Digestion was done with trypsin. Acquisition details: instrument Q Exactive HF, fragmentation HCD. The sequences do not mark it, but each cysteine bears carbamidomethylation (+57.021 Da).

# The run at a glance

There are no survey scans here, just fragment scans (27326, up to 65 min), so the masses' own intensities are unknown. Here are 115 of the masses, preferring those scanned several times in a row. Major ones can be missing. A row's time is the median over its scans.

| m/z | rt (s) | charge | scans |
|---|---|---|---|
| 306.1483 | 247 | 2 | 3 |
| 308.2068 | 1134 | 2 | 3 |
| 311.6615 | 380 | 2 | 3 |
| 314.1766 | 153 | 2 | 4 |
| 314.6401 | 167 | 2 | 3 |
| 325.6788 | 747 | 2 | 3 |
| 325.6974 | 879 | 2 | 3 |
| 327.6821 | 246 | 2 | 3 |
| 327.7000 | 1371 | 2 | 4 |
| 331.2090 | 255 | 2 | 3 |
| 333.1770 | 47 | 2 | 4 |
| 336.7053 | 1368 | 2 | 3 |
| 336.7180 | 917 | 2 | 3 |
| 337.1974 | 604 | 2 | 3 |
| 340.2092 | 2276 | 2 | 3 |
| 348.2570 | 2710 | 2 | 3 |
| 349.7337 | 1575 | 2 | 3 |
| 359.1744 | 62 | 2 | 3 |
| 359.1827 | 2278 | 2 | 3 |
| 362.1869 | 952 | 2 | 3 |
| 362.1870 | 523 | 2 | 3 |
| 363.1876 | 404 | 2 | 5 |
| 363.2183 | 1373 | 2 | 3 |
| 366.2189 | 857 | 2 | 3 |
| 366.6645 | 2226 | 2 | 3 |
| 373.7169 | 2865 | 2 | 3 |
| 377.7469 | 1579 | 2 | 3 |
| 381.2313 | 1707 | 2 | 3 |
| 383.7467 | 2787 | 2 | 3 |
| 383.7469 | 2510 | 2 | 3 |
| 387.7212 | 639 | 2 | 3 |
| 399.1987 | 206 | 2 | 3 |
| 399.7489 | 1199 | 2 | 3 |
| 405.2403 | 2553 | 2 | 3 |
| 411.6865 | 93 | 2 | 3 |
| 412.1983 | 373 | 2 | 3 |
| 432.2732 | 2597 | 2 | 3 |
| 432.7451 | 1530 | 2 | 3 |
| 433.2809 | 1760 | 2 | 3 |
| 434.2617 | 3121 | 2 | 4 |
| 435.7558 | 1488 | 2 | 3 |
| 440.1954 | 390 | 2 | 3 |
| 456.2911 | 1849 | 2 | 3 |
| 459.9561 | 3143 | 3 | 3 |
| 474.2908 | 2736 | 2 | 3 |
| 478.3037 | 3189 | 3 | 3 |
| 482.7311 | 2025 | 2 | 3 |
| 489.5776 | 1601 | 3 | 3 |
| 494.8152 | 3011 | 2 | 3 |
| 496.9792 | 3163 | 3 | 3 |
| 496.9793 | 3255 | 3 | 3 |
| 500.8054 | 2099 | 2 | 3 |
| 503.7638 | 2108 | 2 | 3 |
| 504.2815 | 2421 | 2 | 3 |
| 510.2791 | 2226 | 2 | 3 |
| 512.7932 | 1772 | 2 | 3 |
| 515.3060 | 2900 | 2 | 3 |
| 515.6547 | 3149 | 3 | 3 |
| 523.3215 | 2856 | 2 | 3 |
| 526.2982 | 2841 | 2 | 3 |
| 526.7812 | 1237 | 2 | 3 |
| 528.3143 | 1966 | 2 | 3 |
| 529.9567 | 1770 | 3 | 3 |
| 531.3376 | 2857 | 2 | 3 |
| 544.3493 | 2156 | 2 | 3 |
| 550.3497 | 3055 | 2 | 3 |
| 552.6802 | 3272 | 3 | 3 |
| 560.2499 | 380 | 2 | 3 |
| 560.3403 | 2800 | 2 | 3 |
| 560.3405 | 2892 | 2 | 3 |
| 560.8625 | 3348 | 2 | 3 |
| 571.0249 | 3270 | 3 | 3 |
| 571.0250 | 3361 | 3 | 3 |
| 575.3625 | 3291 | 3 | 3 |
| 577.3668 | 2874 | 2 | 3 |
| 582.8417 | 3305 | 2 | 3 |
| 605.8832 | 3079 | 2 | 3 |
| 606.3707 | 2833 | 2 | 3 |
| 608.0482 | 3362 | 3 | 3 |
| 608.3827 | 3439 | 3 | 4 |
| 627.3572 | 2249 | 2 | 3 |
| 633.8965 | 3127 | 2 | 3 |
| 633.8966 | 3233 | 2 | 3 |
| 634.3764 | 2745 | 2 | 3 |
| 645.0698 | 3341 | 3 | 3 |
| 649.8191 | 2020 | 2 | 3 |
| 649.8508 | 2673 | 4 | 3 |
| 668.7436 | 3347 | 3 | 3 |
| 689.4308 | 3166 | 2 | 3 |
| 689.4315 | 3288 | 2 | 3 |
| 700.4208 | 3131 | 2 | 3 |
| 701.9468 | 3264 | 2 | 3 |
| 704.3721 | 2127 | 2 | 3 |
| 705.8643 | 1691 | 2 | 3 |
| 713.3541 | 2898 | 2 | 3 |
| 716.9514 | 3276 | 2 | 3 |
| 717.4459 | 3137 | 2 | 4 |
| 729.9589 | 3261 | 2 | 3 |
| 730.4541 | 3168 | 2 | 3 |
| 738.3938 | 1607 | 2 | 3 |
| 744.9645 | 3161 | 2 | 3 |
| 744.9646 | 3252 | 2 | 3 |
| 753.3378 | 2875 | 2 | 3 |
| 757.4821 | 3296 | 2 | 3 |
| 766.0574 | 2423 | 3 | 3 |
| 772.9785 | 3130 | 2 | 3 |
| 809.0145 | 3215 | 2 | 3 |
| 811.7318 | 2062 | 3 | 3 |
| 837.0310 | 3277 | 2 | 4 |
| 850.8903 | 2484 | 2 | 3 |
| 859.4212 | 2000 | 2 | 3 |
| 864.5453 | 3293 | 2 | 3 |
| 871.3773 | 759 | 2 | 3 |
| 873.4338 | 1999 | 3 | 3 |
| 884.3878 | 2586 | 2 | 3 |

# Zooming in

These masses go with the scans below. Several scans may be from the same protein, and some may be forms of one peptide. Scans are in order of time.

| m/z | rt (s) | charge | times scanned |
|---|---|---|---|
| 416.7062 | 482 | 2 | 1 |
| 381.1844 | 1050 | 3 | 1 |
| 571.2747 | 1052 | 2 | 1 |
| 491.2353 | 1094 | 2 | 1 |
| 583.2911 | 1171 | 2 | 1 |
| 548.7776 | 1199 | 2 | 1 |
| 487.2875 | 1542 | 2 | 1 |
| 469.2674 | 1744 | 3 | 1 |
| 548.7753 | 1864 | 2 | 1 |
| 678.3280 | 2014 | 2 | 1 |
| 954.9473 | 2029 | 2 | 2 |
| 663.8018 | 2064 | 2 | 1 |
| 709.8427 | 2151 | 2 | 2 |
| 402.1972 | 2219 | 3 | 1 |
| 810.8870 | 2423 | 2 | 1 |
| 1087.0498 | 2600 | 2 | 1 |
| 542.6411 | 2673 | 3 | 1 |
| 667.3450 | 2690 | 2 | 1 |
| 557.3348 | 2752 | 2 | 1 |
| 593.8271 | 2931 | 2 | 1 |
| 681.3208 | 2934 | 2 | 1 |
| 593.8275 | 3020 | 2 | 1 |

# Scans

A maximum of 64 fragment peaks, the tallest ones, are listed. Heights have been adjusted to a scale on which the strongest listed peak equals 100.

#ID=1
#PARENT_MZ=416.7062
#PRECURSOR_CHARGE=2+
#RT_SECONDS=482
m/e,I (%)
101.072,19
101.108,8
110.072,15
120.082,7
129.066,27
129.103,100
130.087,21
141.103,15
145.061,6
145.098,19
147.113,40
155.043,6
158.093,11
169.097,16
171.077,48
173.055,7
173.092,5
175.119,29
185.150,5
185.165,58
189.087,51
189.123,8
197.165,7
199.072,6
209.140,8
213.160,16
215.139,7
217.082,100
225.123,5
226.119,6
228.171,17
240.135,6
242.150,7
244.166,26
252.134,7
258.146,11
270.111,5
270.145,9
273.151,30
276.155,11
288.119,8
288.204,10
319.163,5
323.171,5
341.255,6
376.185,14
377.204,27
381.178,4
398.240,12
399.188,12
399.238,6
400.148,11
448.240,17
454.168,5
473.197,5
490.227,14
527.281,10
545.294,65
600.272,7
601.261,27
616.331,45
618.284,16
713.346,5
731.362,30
Best candidate: TDAPATEK (high, 99%)
Fragment ions:
101.11  Imm-K
129.10  y1-H2O
130.09  y1-NH3
141.10  internal AP-CO
145.10  internal AT-CO
147.11  y1
169.10  internal AP
173.09  internal AT
189.09  a2
199.07  b2-H2O
217.08  b2
240.14  internal APA
252.13  internal PAT-H2O
258.15  y2-H2O
270.11  b3-H2O
270.15  internal PAT
273.15  y5^2
276.16  y2
288.12  b3
377.20  y3
399.19  internal PATE
448.24  y4
527.28  y5-H2O
545.29  y5
616.33  y6
713.35  y7-H2O
731.36  y7

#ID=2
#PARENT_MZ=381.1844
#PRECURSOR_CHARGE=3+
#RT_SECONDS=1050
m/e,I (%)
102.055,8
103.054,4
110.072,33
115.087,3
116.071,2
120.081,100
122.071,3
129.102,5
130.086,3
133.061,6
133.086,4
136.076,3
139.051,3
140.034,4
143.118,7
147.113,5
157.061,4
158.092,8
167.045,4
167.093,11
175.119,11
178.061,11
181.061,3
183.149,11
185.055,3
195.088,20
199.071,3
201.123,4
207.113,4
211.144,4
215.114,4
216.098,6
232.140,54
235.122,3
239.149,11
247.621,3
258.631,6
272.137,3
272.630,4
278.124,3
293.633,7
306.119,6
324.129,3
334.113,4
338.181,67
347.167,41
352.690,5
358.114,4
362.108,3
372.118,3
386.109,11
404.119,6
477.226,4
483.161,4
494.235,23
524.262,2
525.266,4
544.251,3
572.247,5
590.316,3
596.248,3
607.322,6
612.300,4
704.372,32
Best candidate: NEGHPLFDGR (high, 99%)
Fragment ions:
102.06  Imm-E
110.07  Imm-H
120.08  Imm-F
158.09  y1-NH3
167.09  internal GH-CO
175.12  y1
183.15  internal PL-CO
195.09  internal GH
211.14  internal PL
215.11  y2-NH3
216.10  a2
232.14  y2
247.62  y4^2
306.12  internal EGH-H2O
324.13  internal EGH
347.17  y3
352.69  y6^2
494.24  y4
607.32  y5
704.37  y6

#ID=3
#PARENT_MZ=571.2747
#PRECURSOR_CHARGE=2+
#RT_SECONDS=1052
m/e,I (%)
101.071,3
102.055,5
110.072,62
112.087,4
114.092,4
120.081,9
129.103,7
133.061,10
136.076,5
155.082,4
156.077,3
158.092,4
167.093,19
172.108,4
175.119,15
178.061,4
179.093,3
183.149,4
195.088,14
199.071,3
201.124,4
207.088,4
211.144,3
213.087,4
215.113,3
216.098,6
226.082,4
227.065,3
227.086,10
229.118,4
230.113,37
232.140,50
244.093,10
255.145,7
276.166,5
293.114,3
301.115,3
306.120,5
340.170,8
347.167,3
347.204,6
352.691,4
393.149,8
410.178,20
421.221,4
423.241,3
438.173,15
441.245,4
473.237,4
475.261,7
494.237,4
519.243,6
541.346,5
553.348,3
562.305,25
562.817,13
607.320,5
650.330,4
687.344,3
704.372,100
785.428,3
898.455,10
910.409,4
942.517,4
Same neutral mass as scan 2, at another charge and at about the same time. Recurring here: scan 2's y1, y2, y3, y4, y5, y6 and y6^2.
Best candidate: NEGHPLFDGR (high, 99%)
Fragment ions:
102.06  Imm-E
110.07  Imm-H
112.09  Imm-R-NH3
120.08  Imm-F
158.09  y1-NH3
167.09  internal GH-CO
175.12  y1
183.15  internal PL-CO
195.09  internal GH
211.14  internal PL
215.11  y2-NH3
216.10  a2
226.08  b2-H2O
227.07  b2-NH3
232.14  y2
244.09  b2
301.12  b3
347.17  y3
352.69  y6^2
410.18  a4
421.22  y7^2
438.17  b4
473.24  internal PLFD
494.24  y4
607.32  y5
687.34  y6-NH3
704.37  y6
898.46  y8
910.41  b8

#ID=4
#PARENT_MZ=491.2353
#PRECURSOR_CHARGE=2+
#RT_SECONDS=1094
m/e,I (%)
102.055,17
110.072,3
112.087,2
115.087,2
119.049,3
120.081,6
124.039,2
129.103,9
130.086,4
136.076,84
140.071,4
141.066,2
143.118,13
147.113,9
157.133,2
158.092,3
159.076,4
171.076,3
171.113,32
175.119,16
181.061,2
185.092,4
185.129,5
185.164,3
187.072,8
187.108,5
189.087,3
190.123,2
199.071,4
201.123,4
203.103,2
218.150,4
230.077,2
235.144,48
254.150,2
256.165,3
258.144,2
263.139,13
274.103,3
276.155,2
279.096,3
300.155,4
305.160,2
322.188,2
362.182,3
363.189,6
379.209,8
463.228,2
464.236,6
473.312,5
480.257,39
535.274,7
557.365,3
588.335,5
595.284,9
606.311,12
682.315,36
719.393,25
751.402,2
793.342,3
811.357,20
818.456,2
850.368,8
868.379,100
Best candidate: IGESDTGFR (high, 99%)
Fragment ions:
102.06  Imm-E
112.09  Imm-R-NH3
120.08  Imm-F
141.07  internal TG-H2O
143.12  a2
158.09  y1-NH3
159.08  internal TG
171.11  b2
175.12  y1
187.07  internal GE
274.10  internal GES
300.16  b3
305.16  y2-NH3
322.19  y2
362.18  y3-NH3
379.21  y3
463.23  y4-NH3
480.26  y4
595.28  y5
682.32  y6
793.34  y7-H2O
811.36  y7
850.37  y8-H2O
868.38  y8

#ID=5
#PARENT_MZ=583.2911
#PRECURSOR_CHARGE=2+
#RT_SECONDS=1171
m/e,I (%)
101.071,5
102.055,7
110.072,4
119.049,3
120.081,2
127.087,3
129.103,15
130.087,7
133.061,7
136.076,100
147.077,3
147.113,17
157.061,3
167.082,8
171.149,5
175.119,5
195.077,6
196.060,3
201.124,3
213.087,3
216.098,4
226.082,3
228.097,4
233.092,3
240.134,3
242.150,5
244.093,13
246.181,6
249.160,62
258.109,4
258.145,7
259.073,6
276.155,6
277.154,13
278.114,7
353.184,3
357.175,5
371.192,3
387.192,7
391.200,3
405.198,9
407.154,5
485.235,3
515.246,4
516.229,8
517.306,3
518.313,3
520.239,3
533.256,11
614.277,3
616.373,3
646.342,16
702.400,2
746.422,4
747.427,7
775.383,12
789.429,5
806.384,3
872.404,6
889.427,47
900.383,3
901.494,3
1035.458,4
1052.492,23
Best candidate: IYNELQEEK (high, 99%)
Fragment ions:
101.07  Imm-Q
102.06  Imm-E
129.10  y1-H2O
130.09  y1-NH3
136.08  Imm-Y
147.11  y1
216.10  internal NE-CO
226.08  internal NE-H2O
242.15  internal LQ
244.09  internal NE
249.16  a2
258.11  internal QE
258.15  y2-H2O
276.16  y2
277.15  b2
278.11  internal YN
353.18  internal ELQ-H2O
357.18  internal NEL
371.19  internal ELQ
387.19  y3-H2O
391.20  b3
405.20  y3
407.15  internal YNE
485.24  internal NELQ
515.25  y4-H2O
516.23  y4-NH3
520.24  b4
533.26  y4
646.34  y5
775.38  y6
889.43  y7
1035.46  y8-NH3
1052.49  y8

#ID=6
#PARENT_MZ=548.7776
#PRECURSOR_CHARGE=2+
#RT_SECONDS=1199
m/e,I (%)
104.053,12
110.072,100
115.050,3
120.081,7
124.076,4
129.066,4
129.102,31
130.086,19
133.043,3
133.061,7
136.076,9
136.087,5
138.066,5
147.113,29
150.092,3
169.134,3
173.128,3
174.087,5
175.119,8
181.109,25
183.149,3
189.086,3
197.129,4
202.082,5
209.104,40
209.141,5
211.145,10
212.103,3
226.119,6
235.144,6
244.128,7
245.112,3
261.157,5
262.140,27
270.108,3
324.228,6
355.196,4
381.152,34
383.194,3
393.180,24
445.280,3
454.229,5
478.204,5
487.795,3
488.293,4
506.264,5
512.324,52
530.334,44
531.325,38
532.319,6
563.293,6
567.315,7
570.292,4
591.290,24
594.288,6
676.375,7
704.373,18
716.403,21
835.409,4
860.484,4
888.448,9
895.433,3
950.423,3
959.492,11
Best candidate: HAGDPLIMDK (high, 99%)
Fragment ions:
104.05  Imm-M
110.07  Imm-H
129.07  internal AG
129.10  y1-H2O
130.09  y1-NH3
147.11  y1
181.11  a2
183.15  internal PL-CO
209.10  b2
211.15  internal PL
244.13  y2-H2O
245.11  y2-NH3
262.14  y2
270.11  internal GDP
324.23  internal PLI
381.15  b4
383.19  internal GDPL
393.18  y3
478.20  b5
506.26  y4
563.29  a6
570.29  internal PLIMD
591.29  b6
676.38  a7
704.37  b7
716.40  y6
835.41  b8
888.45  y8
959.49  y9

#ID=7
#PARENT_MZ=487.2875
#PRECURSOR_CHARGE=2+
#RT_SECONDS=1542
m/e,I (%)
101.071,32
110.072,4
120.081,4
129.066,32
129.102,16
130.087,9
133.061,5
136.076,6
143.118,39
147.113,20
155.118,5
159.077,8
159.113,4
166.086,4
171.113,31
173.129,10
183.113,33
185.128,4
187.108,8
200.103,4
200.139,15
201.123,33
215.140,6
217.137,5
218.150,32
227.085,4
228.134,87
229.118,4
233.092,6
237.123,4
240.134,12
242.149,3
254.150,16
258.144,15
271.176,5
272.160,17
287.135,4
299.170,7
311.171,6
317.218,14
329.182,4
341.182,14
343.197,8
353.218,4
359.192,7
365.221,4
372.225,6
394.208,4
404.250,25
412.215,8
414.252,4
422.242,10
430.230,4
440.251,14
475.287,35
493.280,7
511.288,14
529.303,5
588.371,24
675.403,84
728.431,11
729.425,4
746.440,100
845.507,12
Best candidate: GAVASLASVAK (high, 99%)
Fragment ions:
101.07  a2
129.07  b2
129.10  y1-H2O
130.09  y1-NH3
143.12  internal AV-CO
147.11  y1
159.08  internal AS
159.11  internal SV-CO
171.11  internal AV
185.13  internal LA
187.11  internal SV
200.14  a3
201.12  y2-NH3
218.15  y2
228.13  b3
240.13  internal VAS-H2O
242.15  internal AVA
254.15  internal ASL-H2O
258.14  internal VAS
271.18  a4
272.16  internal ASL
299.17  b4
317.22  y3
329.18  internal AVAS
343.20  internal ASLA
359.19  internal SLAS
404.25  y4
414.25  y9-H2O^2
475.29  y5
588.37  y6
675.40  y7
728.43  y8-H2O
746.44  y8
845.51  y9

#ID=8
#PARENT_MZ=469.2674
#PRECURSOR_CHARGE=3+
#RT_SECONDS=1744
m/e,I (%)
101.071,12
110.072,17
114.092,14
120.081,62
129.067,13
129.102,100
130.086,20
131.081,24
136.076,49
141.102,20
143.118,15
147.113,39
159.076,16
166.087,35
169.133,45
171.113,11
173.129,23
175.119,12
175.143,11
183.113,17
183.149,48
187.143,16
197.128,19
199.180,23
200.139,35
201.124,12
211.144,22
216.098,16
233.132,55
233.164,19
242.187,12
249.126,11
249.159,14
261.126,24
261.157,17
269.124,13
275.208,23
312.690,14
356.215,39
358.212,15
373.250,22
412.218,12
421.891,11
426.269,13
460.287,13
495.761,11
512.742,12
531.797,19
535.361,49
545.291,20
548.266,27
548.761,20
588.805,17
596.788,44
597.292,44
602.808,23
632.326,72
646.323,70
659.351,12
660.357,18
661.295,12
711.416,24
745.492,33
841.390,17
Best candidate: M(ox)LSAGANPIFLKK (fairly high, 90%)
Fragment ions:
120.08  Imm-F
129.10  y1-H2O
130.09  y1-NH3
147.11  y1
197.13  b2-CH4SO
216.10  internal SAG
233.13  a2
261.13  b2
275.21  y2
358.21  internal PIF
373.25  y6^2
412.22  b5-CH4SO
535.36  y4
661.30  b7
745.49  y6

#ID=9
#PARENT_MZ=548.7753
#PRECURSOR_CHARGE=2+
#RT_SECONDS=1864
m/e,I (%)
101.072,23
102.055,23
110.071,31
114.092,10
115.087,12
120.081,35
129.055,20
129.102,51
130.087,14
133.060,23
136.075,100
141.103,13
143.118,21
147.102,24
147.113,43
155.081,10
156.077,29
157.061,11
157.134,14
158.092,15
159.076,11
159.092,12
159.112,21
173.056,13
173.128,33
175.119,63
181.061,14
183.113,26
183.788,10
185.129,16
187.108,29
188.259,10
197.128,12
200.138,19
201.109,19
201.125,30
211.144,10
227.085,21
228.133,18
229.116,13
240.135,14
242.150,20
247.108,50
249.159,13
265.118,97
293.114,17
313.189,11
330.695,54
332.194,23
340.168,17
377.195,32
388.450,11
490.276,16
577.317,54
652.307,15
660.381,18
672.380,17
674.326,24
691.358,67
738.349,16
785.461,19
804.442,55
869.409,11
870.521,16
Best candidate: EYLNSIAMR (fairly high, 95%)
Fragment ions:
102.06  a1
136.08  Imm-Y
158.09  y1-NH3
175.12  y1
265.12  a2
293.11  b2
377.20  y3
490.28  y4
577.32  y5
674.33  y6-NH3
691.36  y6
804.44  y7

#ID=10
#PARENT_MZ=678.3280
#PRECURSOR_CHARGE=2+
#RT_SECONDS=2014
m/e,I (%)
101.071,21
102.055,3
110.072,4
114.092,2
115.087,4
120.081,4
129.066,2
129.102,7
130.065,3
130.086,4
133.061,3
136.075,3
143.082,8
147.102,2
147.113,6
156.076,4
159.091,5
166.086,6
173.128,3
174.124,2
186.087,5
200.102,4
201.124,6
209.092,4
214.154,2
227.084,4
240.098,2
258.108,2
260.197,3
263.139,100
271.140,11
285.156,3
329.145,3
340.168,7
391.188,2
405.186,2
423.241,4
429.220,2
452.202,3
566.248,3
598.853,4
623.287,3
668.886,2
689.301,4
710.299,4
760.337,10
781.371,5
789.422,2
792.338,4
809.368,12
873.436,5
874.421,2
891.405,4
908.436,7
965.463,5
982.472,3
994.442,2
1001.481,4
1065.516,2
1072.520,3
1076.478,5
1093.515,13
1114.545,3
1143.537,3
Best candidate: WAGHNSGVVGQPF (high, 99%)
Fragment ions:
101.07  Imm-Q
110.07  Imm-H
120.08  Imm-F
129.07  internal AG
159.09  Imm-W
166.09  y1
186.09  internal GQ
263.14  y2
285.16  internal VGQ
405.19  b8^2
452.20  b4
566.25  b5
710.30  b7
781.37  a8
792.34  b8-NH3
809.37  b8
891.41  b9-NH3
908.44  b9
965.46  b10
1065.52  a11
1093.52  b11

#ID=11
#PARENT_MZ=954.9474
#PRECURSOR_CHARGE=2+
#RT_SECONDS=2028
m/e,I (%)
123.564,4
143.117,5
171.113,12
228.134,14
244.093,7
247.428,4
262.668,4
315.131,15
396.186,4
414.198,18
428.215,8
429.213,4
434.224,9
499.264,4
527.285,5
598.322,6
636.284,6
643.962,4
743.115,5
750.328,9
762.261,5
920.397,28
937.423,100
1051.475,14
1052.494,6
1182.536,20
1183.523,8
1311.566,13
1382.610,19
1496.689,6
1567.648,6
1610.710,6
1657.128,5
Best candidate: VAGADIAEMSTLNSDEGTK (high, 99%)
Fragment ions:
143.12  a2
171.11  b2
228.13  b3
244.09  internal GAD
315.13  internal AGAD
396.19  b5-H2O
414.20  b5
434.22  y4
527.29  b6
598.32  b7
636.28  y6
750.33  y7
1051.48  y10
1182.54  y11
1311.57  y12
1382.61  y13
1610.71  y15

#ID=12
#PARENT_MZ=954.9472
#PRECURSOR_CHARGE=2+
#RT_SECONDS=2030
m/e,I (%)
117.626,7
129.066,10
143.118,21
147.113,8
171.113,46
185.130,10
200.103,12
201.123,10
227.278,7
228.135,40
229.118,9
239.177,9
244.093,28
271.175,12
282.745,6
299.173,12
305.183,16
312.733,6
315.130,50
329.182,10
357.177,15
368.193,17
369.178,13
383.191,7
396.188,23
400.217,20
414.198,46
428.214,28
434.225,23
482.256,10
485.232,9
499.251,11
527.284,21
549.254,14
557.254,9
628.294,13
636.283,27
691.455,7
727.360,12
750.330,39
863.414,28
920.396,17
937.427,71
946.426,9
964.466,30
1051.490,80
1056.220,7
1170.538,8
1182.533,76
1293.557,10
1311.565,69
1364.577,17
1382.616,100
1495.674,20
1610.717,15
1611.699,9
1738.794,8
Same precursor as scan 11 and at about the same time. The peaks in common include scan 11's y4, y6, y7, y10, y11, y12, y13 and y15.
Best candidate: VAGADIAEMSTLNSDEGTK (high, 99%)
Fragment ions:
129.07  internal AG
143.12  a2
147.11  y1
171.11  b2
185.13  internal IA
200.10  internal AGA
201.12  internal DI-CO
228.14  b3
229.12  internal DI
244.09  internal GAD
271.18  a4
299.17  b4
305.18  y3
315.13  internal AGAD
329.18  internal TLN
357.18  internal GADI
396.19  b5-H2O
414.20  b5
434.23  y4
527.28  b6
549.25  y5
636.28  y6
727.36  b8
750.33  y7
863.41  y8
946.43  p-NH3^2
964.47  y9
1051.49  y10
1182.53  y11
1293.56  y12-H2O
1311.57  y12
1382.62  y13
1495.67  y14
1610.72  y15
1738.79  y17

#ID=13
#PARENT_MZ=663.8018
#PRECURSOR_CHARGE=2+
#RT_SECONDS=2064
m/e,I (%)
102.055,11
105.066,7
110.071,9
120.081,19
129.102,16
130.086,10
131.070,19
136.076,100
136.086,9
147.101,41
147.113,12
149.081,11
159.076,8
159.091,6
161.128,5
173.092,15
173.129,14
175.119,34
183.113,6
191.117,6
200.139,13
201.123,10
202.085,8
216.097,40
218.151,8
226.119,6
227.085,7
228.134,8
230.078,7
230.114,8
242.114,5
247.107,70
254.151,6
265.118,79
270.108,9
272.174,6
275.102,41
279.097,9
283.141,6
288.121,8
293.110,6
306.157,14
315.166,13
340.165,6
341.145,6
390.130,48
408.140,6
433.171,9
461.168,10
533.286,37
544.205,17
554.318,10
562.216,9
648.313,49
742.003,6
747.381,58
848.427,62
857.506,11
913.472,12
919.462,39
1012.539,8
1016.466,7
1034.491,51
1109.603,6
Best candidate: EYDATVDNLMR (high, 99%)
Fragment ions:
102.06  a1
136.08  Imm-Y
173.09  internal AT
173.13  internal TV-CO
175.12  y1
183.11  internal TV-H2O
200.14  internal NL-CO
201.12  internal TV
228.13  internal NL
230.08  internal DN
265.12  a2
270.11  internal DAT-H2O
275.10  b2-H2O
279.10  internal YD
288.12  internal DAT
293.11  b2
306.16  y2
390.13  b3-H2O
408.14  b3
461.17  b4-H2O
533.29  y4
562.22  b5-H2O
648.31  y5
747.38  y6
848.43  y7
919.46  y8
1034.49  y9

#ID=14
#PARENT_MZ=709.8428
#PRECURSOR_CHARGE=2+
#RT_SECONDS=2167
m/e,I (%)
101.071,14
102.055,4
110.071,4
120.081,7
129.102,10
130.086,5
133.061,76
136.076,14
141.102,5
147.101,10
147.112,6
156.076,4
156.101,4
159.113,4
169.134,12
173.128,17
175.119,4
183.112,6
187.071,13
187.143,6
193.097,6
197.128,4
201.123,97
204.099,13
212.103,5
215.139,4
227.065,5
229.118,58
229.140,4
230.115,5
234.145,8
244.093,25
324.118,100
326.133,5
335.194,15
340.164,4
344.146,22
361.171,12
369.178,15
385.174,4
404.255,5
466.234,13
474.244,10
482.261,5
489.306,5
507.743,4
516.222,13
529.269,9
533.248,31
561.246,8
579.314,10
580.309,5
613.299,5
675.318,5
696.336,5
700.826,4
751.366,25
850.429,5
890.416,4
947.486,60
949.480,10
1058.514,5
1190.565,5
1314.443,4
Best candidate: DLDQPVGDIMTSK (high, 99%)
Fragment ions:
101.07  Imm-Q
129.10  y1-H2O
130.09  y1-NH3
147.11  y1
169.13  internal PV-CO
197.13  internal PV
201.12  a2
229.12  b2
234.15  y2
244.09  internal DQ
326.13  b3-H2O
335.19  y3
344.15  b3
369.18  internal PVGD
466.23  y4
474.24  y9^2
482.26  internal PVGDI
529.27  y10-H2O^2
579.31  y5
613.30  internal PVGDIM
751.37  y7
850.43  y8
947.49  y9
1058.51  y10-NH3
1190.57  y11

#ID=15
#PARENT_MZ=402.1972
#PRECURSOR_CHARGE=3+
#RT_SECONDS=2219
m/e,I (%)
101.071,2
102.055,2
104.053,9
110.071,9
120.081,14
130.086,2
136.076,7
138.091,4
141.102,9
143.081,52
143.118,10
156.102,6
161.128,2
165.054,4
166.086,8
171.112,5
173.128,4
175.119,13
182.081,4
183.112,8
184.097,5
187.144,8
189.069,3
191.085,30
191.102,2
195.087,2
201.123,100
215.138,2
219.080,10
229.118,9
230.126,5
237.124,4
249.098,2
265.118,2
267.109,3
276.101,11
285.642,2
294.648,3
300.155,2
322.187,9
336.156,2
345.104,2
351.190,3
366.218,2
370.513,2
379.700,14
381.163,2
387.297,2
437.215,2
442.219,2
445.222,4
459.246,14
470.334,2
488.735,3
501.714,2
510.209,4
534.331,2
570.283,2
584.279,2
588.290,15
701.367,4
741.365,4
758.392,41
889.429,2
Best candidate: DLSMGLEHFR (high, 99%)
Fragment ions:
102.06  Imm-E
104.05  Imm-M
110.07  Imm-H
120.08  Imm-F
143.12  internal GL-CO
171.11  internal GL
175.12  y1
189.07  internal MG
191.09  internal SM-CO
201.12  a2
219.08  internal SM
229.12  b2
230.13  y3^2
249.10  internal EH-H2O
267.11  internal EH
276.10  internal SMG
285.64  y4-H2O^2
294.65  y4^2
300.16  internal GLE
322.19  y2
351.19  y5^2
379.70  y6^2
437.22  internal GLEH
442.22  y3-NH3
445.22  y7^2
459.25  y3
488.74  y8^2
570.28  y4-H2O
588.29  y4
701.37  y5
741.37  y6-NH3
758.39  y6
889.43  y7

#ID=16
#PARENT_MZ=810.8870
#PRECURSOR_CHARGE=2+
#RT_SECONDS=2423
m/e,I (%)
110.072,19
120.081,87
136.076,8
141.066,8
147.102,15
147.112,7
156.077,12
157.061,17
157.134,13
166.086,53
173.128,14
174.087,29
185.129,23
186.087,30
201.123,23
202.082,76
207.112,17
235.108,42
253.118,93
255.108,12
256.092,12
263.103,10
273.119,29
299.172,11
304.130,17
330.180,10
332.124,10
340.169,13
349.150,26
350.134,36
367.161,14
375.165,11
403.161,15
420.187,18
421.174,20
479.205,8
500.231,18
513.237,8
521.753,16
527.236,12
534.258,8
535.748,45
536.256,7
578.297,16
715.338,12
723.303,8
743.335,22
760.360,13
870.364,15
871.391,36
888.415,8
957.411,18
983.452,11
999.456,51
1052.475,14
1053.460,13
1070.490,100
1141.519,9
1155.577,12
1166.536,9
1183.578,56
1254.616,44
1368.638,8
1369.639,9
Best candidate: LSFEEHQQALANSF (high, 99%)
Fragment ions:
110.07  Imm-H
120.08  Imm-F
157.13  internal AL-CO
166.09  y1
173.13  a2
174.09  internal NS-CO
185.13  internal AL
186.09  internal AN
201.12  b2
202.08  internal NS
235.11  y2-H2O
253.12  y2
255.11  internal ANS-H2O
273.12  internal ANS
299.17  internal LAN
330.18  b3-H2O
349.15  y3-H2O
350.13  y3-NH3
367.16  y3
420.19  y4-H2O
421.17  y4-NH3
500.23  b8^2
527.24  b9-NH3^2
534.26  y5-NH3
535.75  b9^2
715.34  a6
743.34  b6
871.39  b7
999.46  b8
1052.48  b9-H2O
1053.46  b9-NH3
1070.49  b9
1155.58  a10
1166.54  b10-NH3
1183.58  b10
1254.62  b11
1368.64  b12
1369.64  b12 13C

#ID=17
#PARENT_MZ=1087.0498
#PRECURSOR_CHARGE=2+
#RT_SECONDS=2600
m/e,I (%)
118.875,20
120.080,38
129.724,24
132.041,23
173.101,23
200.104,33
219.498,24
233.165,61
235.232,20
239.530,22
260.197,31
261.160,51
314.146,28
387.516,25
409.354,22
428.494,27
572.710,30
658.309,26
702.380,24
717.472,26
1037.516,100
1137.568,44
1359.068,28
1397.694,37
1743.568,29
Best candidate: FIAQNTTFNVGDNGTAVYLK (low, 60%)
Fragment ions:
120.08  Imm-F
200.10  internal AQ
233.17  a2
260.20  y2
261.16  b2
314.15  internal AQN
658.31  b6-NH3
1037.52  b9
1397.69  y13

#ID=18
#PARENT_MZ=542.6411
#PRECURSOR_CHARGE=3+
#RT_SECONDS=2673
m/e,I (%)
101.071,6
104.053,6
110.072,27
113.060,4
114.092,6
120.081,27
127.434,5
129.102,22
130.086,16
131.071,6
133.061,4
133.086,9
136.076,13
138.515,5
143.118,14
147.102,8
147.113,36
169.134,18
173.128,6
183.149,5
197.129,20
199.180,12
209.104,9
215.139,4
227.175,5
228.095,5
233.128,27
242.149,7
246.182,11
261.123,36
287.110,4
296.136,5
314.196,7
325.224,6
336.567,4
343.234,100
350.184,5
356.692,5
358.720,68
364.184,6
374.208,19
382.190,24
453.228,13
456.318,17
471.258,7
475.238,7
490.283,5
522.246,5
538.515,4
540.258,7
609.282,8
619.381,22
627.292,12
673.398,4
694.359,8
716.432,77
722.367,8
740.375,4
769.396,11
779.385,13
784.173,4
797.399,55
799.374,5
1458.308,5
Best candidate: MLHASSLGLPYLPVK (high, 99%)
Fragment ions:
104.05  Imm-M
110.07  Imm-H
129.10  y1-H2O
130.09  y1-NH3
136.08  Imm-Y
147.11  y1
169.13  internal PV-CO
197.13  internal PV
209.10  internal HA
233.13  internal PY-CO
246.18  y2
261.12  internal PY
296.14  internal HAS
325.22  y3-H2O
343.23  y3
358.72  y6^2
364.18  b3-H2O
374.21  internal LPY
382.19  b3
453.23  b4
456.32  y4
471.26  internal PYLP
522.25  b5-H2O
540.26  b5
609.28  b6-H2O
619.38  y5
627.29  b6
716.43  y6
722.37  b7-H2O
740.38  b7
779.39  b8-H2O
797.40  b8

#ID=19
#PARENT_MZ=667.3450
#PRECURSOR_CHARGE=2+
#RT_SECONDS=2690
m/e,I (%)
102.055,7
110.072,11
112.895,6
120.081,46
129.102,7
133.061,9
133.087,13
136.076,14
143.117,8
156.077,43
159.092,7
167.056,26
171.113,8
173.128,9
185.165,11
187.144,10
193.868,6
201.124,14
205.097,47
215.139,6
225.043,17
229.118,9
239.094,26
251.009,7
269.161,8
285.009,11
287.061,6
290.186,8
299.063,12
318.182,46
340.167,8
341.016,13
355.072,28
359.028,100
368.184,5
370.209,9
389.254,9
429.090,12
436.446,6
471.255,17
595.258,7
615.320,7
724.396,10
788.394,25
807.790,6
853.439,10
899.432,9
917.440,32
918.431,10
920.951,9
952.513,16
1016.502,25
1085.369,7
Best candidate: FGIVEGLM(ox)TTIH (high, 99%)
Fragment ions:
102.06  Imm-E
110.07  Imm-H
120.08  Imm-F
156.08  y1
205.10  b2
269.16  y2
290.19  a3
318.18  b3
370.21  y3
471.26  y4
724.40  y7-CH4SO
788.39  y7
853.44  y8-CH4SO
899.43  y8-H2O
917.44  y8
952.51  y9-CH4SO
1016.50  y9

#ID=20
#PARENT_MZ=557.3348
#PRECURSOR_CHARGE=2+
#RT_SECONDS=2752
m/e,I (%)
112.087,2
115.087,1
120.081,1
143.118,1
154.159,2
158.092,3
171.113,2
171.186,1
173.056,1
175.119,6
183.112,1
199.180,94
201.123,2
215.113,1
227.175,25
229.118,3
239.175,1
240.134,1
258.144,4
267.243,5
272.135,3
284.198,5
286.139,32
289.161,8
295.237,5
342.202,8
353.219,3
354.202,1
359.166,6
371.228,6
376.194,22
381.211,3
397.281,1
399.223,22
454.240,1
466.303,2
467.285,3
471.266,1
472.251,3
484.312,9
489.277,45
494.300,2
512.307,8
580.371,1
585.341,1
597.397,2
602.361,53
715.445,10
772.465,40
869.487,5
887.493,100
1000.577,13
Best candidate: LLDGLILSGGR (high, 99%)
Fragment ions:
112.09  Imm-R-NH3
143.12  internal GL-CO
158.09  y1-NH3
171.11  internal GL
173.06  internal DG
175.12  y1
183.11  internal LS-H2O
199.18  a2
201.12  internal LS
215.11  y2-NH3
227.18  b2
229.12  internal LD
240.13  internal LSG-H2O
258.14  internal LSG
272.14  y3-NH3
284.20  internal GLI
286.14  internal LDG
289.16  y3
342.20  b3
359.17  y4-NH3
371.23  a4
376.19  y4
381.21  b4-H2O
397.28  internal GLIL
399.22  b4
471.27  y5-H2O
472.25  y5-NH3
484.31  a5
489.28  y5
494.30  b5-H2O
512.31  b5
585.34  y6-NH3
602.36  y6
715.45  y7
772.47  y8
869.49  y9-H2O
887.49  y9
1000.58  y10

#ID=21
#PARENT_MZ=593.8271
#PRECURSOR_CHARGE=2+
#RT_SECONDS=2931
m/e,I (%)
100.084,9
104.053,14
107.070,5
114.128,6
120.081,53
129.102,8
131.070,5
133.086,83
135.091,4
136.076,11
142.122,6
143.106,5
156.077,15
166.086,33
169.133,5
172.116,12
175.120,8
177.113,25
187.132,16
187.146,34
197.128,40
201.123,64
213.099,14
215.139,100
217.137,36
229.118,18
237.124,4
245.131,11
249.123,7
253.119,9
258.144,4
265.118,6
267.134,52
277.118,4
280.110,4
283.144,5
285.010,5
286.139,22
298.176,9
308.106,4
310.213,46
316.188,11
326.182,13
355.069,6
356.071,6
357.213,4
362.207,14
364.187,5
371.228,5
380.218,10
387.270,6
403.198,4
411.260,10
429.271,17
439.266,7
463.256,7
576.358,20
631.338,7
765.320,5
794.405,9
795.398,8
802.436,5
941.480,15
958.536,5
Best candidate: DIGVTYVILGH (fairly high, 95%)
Fragment ions:
136.08  Imm-Y
156.08  y1
201.12  a2
213.10  y2
229.12  b2
258.14  a3
286.14  b3
326.18  y3
439.27  y4
958.54  y9

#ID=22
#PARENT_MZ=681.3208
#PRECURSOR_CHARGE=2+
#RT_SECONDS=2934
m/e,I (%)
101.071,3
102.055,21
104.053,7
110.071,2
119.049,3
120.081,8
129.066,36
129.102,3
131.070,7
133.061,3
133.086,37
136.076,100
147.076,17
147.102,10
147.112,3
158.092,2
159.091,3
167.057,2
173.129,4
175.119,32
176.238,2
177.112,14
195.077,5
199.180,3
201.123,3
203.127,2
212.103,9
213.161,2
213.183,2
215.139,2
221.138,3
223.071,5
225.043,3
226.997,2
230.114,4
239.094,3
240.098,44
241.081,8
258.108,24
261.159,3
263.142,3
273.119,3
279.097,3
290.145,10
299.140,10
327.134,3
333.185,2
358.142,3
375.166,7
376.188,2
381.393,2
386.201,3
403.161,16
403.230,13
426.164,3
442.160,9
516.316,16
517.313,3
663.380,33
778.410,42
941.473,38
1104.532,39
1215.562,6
Best candidate: EQYYDFLLDR (high, 99%)
Fragment ions:
101.07  Imm-Q
102.06  a1
120.08  Imm-F
136.08  Imm-Y
158.09  y1-NH3
175.12  y1
230.11  a2
240.10  b2-H2O
241.08  b2-NH3
258.11  b2
261.16  internal FL
273.12  y2-NH3
279.10  internal YD
290.15  y2
299.14  internal YY-CO
327.13  internal YY
376.19  internal DFL
386.20  y3-NH3
403.16  b3-H2O
403.23  y3
426.16  internal YDF
442.16  internal YYD
516.32  y4
663.38  y5
778.41  y6
941.47  y7
1104.53  y8
1215.56  y9-NH3

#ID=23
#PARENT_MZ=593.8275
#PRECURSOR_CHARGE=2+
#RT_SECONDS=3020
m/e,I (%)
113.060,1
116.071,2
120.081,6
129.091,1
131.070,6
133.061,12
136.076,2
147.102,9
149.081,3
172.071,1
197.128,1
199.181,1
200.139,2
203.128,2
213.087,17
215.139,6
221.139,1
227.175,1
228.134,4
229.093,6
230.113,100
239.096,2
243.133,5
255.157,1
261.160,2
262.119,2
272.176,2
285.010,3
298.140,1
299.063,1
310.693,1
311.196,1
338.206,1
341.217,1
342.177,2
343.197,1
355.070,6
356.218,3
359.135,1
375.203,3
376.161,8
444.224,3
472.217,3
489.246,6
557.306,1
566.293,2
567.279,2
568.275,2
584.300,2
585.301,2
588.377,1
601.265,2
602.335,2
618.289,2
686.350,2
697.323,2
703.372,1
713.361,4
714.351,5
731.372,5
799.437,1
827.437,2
Best candidate: EIINNFLIPN (high, 99%)
Fragment ions:
120.08  Imm-F
133.06  y1
199.18  internal II-CO
200.14  internal IN-CO
213.09  y2-NH3
215.14  a2
227.18  internal II
228.13  internal IN
229.09  internal NN
230.11  y2
243.13  b2
261.16  internal FL
262.12  internal NF
338.21  b3-H2O
341.22  internal IIN
342.18  internal INN
343.20  y3
356.22  b3
375.20  internal NFL
376.16  internal NNF
489.25  internal INNF
566.29  b5-H2O
567.28  b5-NH3
584.30  b5
703.37  a6
713.36  b6-H2O
714.35  b6-NH3
731.37  b6
827.44  b7-NH3

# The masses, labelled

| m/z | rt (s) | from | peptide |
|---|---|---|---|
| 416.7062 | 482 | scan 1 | TDAPATEK |
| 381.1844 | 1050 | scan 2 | NEGHPLFDGR |
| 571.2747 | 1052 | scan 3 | NEGHPLFDGR |
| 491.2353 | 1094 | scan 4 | IGESDTGFR |
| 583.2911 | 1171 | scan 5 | IYNELQEEK |
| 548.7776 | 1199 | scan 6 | HAGDPLIMDK |
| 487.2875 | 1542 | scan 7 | GAVASLASVAK |
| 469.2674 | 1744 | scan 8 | M(ox)LSAGANPIFLKK |
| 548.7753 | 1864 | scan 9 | EYLNSIAMR |
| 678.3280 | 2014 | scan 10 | WAGHNSGVVGQPF |
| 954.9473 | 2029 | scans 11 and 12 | VAGADIAEMSTLNSDEGTK |
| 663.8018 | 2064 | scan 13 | EYDATVDNLMR |
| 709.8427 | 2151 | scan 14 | DLDQPVGDIMTSK |
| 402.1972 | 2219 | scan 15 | DLSMGLEHFR |
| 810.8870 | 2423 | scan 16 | LSFEEHQQALANSF |
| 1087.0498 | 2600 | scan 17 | FIAQNTTFNVGDNGTAVYLK (uncertain) |
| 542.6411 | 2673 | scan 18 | MLHASSLGLPYLPVK |
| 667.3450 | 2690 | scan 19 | FGIVEGLM(ox)TTIH |
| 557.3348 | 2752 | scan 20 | LLDGLILSGGR |
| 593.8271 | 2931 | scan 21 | DIGVTYVILGH |
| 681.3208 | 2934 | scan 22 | EQYYDFLLDR |
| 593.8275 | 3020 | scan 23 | EIINNFLIPN |